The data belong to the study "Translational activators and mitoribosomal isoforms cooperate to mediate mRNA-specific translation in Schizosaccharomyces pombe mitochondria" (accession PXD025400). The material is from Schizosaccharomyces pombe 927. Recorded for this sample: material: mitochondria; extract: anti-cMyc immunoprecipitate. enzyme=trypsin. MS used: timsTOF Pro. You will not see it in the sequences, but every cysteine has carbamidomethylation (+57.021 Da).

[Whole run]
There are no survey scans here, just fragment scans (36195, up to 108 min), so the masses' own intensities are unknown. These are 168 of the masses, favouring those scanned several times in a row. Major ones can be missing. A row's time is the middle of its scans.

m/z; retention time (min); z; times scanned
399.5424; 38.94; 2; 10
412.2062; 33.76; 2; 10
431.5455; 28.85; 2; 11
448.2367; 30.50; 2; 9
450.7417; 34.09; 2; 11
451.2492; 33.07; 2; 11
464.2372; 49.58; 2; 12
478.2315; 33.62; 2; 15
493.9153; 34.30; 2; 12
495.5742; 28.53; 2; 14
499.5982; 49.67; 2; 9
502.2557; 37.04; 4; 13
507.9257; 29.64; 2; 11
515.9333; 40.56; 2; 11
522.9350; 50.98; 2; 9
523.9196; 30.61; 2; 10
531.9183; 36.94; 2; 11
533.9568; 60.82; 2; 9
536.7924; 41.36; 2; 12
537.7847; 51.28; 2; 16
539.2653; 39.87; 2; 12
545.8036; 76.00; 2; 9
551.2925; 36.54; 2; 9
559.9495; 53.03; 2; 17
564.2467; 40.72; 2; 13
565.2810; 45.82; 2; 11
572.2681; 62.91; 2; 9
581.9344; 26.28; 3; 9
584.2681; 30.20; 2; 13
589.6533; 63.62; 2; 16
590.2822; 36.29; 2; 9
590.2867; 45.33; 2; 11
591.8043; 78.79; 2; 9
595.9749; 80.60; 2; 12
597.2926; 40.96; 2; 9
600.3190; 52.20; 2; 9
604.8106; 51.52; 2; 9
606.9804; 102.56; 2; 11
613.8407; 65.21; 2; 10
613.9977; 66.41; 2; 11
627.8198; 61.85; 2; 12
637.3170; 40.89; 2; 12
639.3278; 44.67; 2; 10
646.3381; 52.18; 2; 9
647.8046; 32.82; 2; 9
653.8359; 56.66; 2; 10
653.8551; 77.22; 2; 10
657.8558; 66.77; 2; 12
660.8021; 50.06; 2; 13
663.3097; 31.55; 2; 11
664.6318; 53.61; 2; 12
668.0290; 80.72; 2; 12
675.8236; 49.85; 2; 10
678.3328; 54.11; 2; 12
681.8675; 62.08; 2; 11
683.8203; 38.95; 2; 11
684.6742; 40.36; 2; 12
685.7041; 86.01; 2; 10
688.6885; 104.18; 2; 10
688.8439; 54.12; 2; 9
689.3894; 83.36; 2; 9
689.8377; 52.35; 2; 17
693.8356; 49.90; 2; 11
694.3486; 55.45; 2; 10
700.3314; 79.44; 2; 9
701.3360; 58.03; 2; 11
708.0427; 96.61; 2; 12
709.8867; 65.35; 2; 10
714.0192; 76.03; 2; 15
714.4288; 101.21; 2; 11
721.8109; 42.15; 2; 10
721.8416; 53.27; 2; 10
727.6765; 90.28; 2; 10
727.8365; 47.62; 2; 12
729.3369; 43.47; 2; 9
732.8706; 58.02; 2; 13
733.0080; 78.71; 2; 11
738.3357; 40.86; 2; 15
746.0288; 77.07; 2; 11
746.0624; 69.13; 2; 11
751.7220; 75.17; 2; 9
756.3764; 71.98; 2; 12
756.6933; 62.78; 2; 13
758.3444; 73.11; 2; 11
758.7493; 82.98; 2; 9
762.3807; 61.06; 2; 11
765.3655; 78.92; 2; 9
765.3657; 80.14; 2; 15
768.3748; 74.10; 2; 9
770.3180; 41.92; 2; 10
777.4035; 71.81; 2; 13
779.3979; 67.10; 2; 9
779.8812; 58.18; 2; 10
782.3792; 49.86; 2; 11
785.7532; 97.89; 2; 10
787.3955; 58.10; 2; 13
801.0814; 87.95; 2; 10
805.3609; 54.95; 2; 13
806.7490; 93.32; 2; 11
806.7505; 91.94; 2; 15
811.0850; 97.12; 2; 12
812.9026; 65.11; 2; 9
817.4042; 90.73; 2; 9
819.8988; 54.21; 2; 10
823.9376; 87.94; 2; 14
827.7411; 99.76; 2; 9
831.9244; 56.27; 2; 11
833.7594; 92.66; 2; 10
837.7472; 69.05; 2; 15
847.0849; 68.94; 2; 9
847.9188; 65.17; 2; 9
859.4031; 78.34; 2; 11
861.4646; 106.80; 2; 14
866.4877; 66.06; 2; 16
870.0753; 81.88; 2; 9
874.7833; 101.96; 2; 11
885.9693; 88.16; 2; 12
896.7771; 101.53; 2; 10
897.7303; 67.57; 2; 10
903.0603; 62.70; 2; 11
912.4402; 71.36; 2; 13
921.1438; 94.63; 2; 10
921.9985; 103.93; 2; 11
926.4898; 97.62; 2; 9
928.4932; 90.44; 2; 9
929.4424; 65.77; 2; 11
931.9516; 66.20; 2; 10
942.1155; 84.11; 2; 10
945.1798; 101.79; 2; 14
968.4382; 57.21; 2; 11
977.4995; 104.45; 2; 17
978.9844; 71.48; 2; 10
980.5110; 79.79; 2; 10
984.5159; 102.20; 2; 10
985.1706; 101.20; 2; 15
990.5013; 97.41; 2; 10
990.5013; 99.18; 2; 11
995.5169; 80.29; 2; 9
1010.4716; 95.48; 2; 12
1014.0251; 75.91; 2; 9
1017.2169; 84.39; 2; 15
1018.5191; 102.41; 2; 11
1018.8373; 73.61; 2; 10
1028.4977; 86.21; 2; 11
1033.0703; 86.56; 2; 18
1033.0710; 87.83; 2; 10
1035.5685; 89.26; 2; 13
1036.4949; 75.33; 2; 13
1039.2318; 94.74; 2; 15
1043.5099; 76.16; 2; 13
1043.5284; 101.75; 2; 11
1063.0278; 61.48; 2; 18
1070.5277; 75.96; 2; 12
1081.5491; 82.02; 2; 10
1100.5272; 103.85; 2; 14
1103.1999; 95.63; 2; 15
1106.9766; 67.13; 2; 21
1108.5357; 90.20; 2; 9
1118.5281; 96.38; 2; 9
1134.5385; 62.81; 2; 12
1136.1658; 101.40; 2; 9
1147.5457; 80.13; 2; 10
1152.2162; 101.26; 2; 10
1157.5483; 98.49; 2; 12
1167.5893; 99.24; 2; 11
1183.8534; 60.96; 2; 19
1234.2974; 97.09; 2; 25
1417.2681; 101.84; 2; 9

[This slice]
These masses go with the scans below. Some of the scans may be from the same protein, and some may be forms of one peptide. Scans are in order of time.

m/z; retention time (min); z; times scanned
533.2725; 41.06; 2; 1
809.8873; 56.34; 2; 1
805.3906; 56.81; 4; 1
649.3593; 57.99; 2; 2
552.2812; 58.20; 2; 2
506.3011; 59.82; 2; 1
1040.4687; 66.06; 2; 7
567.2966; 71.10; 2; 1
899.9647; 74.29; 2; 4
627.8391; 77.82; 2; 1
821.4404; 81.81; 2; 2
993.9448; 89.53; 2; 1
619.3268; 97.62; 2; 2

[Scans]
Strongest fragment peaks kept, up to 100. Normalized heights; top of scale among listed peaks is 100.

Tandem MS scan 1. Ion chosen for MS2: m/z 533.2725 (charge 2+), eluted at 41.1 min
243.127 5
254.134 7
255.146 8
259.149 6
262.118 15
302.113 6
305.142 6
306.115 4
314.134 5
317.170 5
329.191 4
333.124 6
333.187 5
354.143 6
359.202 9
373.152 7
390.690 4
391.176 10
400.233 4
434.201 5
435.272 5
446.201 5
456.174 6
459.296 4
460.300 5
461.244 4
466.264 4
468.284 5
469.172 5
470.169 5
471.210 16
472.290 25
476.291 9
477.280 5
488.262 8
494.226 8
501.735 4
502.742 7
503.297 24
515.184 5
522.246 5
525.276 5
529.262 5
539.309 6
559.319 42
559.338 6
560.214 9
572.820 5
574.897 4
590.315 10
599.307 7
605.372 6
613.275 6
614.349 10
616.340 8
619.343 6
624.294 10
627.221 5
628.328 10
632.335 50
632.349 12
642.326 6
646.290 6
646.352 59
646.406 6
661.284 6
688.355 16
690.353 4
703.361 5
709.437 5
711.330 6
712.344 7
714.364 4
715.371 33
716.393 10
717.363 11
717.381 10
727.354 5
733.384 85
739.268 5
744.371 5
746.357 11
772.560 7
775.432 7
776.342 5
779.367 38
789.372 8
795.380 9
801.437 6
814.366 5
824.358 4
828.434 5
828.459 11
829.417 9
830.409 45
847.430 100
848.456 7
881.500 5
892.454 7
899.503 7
What each peak is:
y3: 359.202
y4: 472.290
y5: 559.319
y6: 646.352
y7: 733.384
y8: 847.430
y2-NH3: 255.146
y7-H2O: 715.371
y8-H2O: 829.417
y8-NH3: 830.409
What it could be:
1. AFNSSSISPR (99%)
Probably co-isolated: TAIM(+15.99)EGLASR [z=2] - y3 333.187, y5 503.297, y6 632.335, y7 779.367, y8 892.454

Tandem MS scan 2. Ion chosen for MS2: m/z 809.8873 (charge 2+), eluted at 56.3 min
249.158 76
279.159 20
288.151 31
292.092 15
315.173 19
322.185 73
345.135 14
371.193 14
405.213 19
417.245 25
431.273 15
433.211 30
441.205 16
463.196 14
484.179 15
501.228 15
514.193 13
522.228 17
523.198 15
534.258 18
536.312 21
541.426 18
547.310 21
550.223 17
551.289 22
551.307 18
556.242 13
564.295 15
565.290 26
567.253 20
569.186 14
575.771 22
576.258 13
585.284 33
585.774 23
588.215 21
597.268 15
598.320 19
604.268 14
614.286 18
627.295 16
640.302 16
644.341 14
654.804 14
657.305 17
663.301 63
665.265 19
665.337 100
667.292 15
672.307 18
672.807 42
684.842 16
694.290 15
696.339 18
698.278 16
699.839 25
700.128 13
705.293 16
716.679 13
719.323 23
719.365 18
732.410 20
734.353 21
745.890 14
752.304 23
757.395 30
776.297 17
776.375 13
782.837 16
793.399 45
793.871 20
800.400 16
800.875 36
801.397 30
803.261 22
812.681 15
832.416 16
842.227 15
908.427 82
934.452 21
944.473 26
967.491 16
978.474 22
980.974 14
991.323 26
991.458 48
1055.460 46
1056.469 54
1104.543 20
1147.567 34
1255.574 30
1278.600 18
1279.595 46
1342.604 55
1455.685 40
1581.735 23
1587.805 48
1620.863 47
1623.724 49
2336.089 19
What each peak is:
y2: 322.185
y4: 551.289
y5: 665.337
y6: 793.399
y7: 908.427
y8: 1055.460
y10: 1255.574
y11: 1342.604
y12: 1455.685
b5: 564.295
y4-NH3: 534.258
y6-NH3: 776.375
y8-CH4SO: 991.458
y9-CH4SO: 1104.543
y9-H2O^2: 575.771
y9-NH3^2: 576.258
y11-CH4SO: 1278.600
y11-NH3^2: 663.301
b4-H2O: 433.211
a2: 249.158
a5: 536.312
parent-H2O^2: 800.875
y8 iso1: 1056.469
What it could be:
1. YISSLM(+15.99)DQNTQFR (90%)

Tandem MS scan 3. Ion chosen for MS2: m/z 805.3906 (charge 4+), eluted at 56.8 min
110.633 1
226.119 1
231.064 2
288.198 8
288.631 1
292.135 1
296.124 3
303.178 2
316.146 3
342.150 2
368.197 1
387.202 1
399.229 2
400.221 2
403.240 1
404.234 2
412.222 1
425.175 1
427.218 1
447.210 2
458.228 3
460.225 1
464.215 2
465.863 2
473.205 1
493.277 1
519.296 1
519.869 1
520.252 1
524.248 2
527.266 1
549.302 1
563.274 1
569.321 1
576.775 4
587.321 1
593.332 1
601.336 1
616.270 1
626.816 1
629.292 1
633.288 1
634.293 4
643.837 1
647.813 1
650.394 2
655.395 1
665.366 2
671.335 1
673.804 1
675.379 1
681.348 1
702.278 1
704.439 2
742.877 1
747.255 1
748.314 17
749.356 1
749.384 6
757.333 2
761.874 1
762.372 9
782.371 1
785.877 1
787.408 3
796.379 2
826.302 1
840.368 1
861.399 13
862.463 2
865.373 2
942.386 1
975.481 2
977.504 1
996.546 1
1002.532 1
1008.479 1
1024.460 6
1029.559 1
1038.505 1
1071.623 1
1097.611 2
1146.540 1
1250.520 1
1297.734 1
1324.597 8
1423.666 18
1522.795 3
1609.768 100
What each peak is: none made
What it could be: none found

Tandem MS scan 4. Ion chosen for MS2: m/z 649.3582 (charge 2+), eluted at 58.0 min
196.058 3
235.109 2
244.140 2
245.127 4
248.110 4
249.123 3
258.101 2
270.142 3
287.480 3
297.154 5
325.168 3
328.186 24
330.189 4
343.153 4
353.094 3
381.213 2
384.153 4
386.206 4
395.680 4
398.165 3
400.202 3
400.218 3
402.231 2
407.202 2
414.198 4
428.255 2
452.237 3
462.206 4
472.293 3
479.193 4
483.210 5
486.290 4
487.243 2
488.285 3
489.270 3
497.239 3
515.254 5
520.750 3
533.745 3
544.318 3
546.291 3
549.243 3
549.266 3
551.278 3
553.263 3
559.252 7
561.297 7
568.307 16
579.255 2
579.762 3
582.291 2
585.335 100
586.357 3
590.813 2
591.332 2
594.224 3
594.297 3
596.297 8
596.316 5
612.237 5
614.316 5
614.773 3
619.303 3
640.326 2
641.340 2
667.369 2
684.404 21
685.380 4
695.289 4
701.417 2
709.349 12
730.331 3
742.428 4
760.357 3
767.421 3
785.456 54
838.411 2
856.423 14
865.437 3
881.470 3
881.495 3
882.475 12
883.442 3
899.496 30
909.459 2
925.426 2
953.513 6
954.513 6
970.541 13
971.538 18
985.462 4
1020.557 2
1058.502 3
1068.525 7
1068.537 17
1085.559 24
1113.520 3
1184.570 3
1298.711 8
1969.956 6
What each peak is:
y4: 488.285
y5: 585.335
y6: 684.404
y7: 785.456
y8: 899.496
y9: 970.541
y10: 1085.559
b3: 328.186
b6: 614.316
b9: 881.470
y3-NH3: 400.218
y5-NH3: 568.307
y6-NH3: 667.369
y8-H2O: 881.495
y8-NH3: 882.475
y9-NH3: 953.513
y10-NH3: 1068.537
y11-H2O^2: 590.813
b4-H2O: 381.213
b6-H2O: 596.297
internal-ANTV: 386.206
internal-IDAN: 414.198
y9-NH3 iso1: 954.513
What it could be:
1. VIDANTVPAIER (99%)

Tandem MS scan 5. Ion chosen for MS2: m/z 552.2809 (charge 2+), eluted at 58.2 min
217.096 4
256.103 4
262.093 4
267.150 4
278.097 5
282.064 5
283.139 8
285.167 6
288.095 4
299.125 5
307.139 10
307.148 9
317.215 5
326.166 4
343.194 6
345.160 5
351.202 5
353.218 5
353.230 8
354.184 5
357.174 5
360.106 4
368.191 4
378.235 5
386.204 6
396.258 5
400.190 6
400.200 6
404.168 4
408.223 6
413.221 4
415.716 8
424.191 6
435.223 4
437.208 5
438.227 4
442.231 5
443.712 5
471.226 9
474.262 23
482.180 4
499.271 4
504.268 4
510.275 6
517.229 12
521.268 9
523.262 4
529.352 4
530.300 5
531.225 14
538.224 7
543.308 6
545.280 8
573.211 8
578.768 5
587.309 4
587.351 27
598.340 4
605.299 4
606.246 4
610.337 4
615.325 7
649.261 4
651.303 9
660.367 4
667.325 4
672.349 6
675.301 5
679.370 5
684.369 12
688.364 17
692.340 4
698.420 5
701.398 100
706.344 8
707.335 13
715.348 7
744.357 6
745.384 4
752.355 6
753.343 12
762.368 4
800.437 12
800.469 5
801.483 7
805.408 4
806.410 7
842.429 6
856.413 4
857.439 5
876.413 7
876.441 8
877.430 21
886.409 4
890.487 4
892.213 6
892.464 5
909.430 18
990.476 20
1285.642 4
What each peak is:
y4: 474.262
y5: 587.351
y6: 701.398
y6^2: 351.202
y7: 800.469
y6-NH3: 684.369
internal-MVN: 345.160
What it could be:
1. GDMVNLEVAR (65%)
2. something else (35%)

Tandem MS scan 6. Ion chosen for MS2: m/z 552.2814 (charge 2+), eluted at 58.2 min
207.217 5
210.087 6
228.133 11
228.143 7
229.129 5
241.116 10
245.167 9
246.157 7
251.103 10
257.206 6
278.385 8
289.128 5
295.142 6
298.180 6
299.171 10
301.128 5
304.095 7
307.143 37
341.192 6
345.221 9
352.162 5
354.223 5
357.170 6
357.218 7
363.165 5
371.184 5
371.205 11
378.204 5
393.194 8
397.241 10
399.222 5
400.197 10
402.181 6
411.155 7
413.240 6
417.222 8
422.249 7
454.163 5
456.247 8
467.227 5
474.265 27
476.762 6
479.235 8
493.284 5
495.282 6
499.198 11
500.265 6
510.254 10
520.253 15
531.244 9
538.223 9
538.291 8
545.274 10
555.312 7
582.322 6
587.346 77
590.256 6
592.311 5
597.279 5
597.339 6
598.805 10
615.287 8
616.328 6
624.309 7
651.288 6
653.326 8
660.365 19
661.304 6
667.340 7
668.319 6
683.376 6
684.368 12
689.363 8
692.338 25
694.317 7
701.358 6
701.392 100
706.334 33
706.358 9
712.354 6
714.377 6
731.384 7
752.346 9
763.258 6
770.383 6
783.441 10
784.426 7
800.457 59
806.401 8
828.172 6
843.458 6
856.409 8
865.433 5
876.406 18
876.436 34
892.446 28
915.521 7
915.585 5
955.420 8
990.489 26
What each peak is:
y2: 246.157
y3: 345.221
y4: 474.265
y5: 587.346
y6: 701.392
y7: 800.457
b3: 304.095
y2-H2O: 228.143
y2-NH3: 229.129
y6-H2O: 683.376
y6-NH3: 684.368
y7-NH3: 783.441
b5-H2O: 499.198
internal-LEVA: 413.240
What it could be:
1. GDMVNLEVAR (95%)

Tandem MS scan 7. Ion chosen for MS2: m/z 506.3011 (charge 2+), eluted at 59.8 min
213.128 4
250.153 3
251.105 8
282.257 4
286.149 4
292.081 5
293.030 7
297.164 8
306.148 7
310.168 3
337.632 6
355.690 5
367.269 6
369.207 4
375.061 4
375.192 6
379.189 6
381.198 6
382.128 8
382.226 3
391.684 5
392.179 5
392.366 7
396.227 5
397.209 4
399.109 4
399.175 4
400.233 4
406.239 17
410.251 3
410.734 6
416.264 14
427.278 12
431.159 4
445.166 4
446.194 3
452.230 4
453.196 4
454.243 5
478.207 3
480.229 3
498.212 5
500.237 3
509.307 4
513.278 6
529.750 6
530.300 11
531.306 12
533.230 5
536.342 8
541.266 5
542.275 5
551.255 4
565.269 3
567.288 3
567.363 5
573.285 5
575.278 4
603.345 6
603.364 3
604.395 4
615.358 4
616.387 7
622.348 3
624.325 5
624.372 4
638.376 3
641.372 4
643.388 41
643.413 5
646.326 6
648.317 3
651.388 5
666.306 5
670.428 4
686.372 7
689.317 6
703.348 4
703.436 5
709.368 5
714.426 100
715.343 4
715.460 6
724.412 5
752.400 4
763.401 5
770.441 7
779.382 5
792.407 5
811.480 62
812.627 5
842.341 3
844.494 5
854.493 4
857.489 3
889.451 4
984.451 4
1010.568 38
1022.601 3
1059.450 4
What each peak is:
y3: 416.264
y4: 530.300
y5: 643.388
y6: 714.426
y7: 811.480
y7^2: 406.239
b4: 369.207
y2-NH3: 286.149
y4-NH3: 513.278
internal-PALN: 396.227
internal-PALNI: 509.307
What it could be:
1. SLPALNIQR (99%)

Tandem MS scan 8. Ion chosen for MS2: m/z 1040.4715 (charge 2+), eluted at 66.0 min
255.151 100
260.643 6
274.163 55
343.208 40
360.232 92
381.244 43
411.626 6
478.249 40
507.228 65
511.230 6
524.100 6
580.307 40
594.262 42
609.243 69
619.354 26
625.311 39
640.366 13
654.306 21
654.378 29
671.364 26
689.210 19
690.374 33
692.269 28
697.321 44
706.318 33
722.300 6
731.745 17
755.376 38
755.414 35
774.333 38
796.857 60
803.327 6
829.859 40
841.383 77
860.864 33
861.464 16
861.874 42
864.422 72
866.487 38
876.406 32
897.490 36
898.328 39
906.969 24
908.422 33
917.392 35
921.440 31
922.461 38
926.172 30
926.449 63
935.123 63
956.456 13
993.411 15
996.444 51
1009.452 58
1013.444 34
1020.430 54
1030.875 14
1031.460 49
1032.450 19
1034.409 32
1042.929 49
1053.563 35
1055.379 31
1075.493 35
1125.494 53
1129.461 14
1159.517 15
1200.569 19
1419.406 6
What each peak is: none made
What it could be: not identified

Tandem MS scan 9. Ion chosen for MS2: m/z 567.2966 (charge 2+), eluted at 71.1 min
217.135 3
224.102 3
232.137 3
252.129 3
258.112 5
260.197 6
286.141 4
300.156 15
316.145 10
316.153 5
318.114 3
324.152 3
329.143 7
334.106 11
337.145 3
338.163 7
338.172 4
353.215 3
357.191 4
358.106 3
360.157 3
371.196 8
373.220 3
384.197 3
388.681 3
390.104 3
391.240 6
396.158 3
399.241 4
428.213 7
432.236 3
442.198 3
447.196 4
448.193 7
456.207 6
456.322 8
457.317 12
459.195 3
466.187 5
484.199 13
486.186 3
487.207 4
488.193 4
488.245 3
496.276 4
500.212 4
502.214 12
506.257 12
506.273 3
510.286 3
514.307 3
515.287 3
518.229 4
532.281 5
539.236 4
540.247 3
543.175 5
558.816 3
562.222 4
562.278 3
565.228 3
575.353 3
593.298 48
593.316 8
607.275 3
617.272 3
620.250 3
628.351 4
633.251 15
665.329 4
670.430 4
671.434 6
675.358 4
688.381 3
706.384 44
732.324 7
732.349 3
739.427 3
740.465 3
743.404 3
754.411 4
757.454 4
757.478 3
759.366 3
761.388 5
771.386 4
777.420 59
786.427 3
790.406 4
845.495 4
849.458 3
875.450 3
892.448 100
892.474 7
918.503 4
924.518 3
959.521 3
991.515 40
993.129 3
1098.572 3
What each peak is:
y2: 260.197
y3: 391.240
y5: 593.298
y6: 706.384
y7: 777.420
y8: 892.448
y9: 991.515
b5: 428.213
y6-H2O: 688.381
internal-AVD: 286.141
internal-DAI: 300.156
internal-ISD: 316.153
internal-SDM: 334.106
internal-DMI: 360.157
What it could be:
1. AAVDAISDMIK (99%)

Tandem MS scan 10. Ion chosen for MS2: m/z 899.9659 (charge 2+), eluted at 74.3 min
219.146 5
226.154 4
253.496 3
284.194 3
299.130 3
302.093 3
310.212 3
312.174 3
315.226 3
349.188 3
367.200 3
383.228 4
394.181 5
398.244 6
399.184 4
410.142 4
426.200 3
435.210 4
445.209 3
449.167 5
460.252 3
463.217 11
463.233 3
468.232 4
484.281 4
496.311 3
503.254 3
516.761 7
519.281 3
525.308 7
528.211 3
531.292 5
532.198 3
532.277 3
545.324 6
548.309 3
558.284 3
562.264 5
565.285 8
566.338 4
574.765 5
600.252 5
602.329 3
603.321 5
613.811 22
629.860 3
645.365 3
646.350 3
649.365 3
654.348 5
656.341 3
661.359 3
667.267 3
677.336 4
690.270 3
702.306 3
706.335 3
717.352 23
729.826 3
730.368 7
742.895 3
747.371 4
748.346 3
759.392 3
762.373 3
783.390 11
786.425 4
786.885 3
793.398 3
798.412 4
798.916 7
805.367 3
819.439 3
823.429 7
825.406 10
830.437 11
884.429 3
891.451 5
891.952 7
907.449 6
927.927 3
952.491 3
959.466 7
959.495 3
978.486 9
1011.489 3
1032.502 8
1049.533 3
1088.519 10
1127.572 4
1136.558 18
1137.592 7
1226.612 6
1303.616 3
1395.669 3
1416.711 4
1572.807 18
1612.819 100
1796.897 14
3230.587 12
What each peak is:
y4: 531.292
y5: 602.329
y6: 717.352
y7: 830.437
y8: 959.466
y9: 1088.519
y11: 1303.616
y12: 1416.711
y14: 1612.819
b4: 383.228
b5: 496.311
y14-NH3^2: 798.412
b8-NH3: 823.429
parent-NH3^2: 891.451
internal-PVL: 310.212
internal-PVLSQE: 654.348
y14-NH3^2 iso1: 798.916
parent-NH3^2 iso1: 891.952
What it could be:
1. SVPVLSQEEIDAENLR (99%)

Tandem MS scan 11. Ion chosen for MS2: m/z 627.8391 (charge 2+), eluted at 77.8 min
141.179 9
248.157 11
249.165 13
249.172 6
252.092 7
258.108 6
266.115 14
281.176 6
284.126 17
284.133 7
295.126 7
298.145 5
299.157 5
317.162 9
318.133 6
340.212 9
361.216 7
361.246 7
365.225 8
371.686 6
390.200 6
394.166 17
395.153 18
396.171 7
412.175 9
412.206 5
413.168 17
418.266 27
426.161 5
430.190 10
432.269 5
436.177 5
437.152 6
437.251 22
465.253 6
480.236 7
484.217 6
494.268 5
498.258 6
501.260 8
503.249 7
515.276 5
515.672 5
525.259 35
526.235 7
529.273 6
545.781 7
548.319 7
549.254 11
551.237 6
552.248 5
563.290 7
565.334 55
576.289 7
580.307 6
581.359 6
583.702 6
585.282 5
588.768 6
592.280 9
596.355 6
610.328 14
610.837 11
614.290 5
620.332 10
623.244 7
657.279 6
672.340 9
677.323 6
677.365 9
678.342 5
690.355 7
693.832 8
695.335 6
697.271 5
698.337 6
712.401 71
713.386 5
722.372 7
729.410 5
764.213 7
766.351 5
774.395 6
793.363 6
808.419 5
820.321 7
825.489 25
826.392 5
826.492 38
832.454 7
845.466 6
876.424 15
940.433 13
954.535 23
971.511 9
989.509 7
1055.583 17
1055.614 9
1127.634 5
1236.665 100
What each peak is:
y2: 248.157
y3: 361.246
y4: 418.266
y5: 565.334
y6: 712.401
y7: 825.489
y8: 954.535
y9: 1055.583
b4: 430.190
b6: 690.355
y5-NH3: 548.319
b3-NH3: 284.126
b4-H2O: 412.175
b4-NH3: 413.168
b5-H2O: 525.259
b6-H2O: 672.340
b8-H2O: 876.424
b9-H2O: 989.509
internal-ELF: 390.200
internal-LFFG: 465.253
What it could be:
1. QATELFFGITK (99%)

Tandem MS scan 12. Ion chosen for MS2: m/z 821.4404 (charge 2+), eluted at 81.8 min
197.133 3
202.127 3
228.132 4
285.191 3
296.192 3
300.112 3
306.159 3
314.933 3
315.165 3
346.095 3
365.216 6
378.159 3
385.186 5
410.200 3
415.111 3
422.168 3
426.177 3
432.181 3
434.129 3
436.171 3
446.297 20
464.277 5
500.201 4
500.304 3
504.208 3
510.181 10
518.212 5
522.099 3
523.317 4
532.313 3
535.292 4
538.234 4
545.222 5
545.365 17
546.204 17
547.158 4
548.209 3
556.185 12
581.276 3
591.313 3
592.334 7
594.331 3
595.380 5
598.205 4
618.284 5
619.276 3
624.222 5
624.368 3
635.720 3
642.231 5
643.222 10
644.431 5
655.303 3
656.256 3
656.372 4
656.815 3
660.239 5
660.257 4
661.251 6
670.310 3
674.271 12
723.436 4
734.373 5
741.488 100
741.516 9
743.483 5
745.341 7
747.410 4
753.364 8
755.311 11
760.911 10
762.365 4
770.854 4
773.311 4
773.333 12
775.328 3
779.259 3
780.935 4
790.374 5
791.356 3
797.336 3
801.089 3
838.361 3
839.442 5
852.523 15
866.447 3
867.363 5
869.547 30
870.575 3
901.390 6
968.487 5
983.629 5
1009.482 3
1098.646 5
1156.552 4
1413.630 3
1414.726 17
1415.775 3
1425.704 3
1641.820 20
What each peak is:
y4: 446.297
y5: 545.365
y6: 644.431
y7: 741.488
y8: 869.547
y13: 1414.726
b2: 228.132
b3: 315.165
b5: 545.222
b6: 660.239
b7: 773.333
b8: 901.390
y8-NH3: 852.523
b6-H2O: 642.231
b6-NH3: 643.222
b7-H2O: 755.311
internal-PVVSVL: 595.380
What it could be:
1. NISDDDLQPVVSVLK (99%)

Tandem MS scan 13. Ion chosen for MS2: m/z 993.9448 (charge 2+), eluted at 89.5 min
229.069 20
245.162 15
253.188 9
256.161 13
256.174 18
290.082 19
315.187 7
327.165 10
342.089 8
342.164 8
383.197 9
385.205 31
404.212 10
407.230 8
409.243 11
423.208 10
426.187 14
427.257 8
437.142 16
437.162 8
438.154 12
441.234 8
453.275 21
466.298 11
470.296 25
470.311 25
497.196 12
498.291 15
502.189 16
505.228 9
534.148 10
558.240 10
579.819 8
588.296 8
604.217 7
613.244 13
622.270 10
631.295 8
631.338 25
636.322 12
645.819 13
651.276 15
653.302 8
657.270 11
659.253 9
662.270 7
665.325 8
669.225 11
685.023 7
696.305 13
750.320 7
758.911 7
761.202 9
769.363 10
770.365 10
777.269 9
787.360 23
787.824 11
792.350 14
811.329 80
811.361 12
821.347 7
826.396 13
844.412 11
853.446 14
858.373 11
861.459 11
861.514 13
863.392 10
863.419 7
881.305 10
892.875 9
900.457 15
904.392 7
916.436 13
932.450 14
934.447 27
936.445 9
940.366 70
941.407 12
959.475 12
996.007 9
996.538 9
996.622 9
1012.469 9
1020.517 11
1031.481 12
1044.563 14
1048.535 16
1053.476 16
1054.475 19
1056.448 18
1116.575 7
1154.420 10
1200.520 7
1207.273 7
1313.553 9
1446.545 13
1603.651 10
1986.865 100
What each peak is:
y3: 407.230
y5: 696.305
y6: 811.329
y7: 940.366
y8: 1053.476
y9: 1200.520
b3: 256.161
b4: 385.205
b5: 498.291
b7: 787.360
b8: 934.447
y14-H2O^2: 892.875
b7-H2O: 769.363
b8-H2O: 916.436
a5: 470.296
internal-LAEL: 427.257
internal-FIED: 505.228
internal-EDCE: 534.148
y8 iso1: 1054.475
What it could be:
1. ALAELCEFIEDCEYPK (99%)

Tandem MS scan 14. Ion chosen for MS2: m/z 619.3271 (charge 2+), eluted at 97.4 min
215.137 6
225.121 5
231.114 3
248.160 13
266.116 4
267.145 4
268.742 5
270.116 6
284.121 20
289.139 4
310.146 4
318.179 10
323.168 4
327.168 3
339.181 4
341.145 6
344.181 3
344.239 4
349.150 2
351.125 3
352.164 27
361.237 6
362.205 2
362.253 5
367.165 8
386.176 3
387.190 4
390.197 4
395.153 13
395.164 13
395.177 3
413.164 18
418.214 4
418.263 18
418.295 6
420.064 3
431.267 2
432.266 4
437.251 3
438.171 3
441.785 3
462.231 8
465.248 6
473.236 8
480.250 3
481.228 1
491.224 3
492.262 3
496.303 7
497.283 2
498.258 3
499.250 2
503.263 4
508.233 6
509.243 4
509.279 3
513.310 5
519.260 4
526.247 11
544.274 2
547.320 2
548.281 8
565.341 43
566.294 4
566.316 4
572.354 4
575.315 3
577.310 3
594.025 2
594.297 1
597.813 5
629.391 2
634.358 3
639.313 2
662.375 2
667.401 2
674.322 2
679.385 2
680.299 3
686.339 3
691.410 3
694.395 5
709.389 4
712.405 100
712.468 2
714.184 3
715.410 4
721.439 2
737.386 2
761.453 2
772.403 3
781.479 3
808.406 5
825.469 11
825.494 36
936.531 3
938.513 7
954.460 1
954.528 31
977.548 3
Against scan 11, this peptide measures about 17.02 Da lighter. Recurring here: scan 11's y2, y4, y5, y6, y7 and y8. Shifted by that mass: that scan's b4 to 413.164.
What each peak is:
y2: 248.160
y4: 418.263
y5: 565.341
y6: 712.405
y7: 825.494
y8: 954.528
b3: 284.121
b4: 413.164
b5: 526.247
y5-H2O: 547.320
y6-H2O: 694.395
y8-H2O: 936.531
b3-H2O: 266.116
b4-H2O: 395.153
b5-H2O: 508.233
a5: 498.258
internal-IT: 215.137
internal-FGI: 318.179
internal-TEL: 344.181
internal-FFG: 352.164
internal-LFFG: 465.248
What it could be:
1. (-17.03)-QATELFFGITK (99%)

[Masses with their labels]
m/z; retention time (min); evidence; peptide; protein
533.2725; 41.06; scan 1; AFNSSSISPR; sec21
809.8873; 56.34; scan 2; YISSLM(+15.99)DQNTQFR; sec21
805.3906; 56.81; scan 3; unknown; -
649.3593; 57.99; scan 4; VIDANTVPAIER; sec21
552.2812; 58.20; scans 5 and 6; GDMVNLEVAR; sec21
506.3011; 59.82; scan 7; SLPALNIQR; iws1
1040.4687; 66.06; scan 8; unknown; -
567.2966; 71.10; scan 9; AAVDAISDMIK; sec21
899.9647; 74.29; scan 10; SVPVLSQEEIDAENLR; sec21
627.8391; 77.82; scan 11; QATELFFGITK; sec21
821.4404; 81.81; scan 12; NISDDDLQPVVSVLK; sec21
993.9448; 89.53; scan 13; ALAELCEFIEDCEYPK; sec21
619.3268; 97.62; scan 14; (-17.03)-QATELFFGITK; sec21

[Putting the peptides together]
- Scans 1, 2, 4, 6, 9, 10, 11, 12, 13 and 14: 9 peptides of Probable coatomer subunit gamma (sec21, P87140). These scans cover residues 29-38, 61-71, 128-139, 256-268, 283-292, 299-313, 436-446, 455-470 and 599-614 of its 905 residues. Scan 5 may belong here too.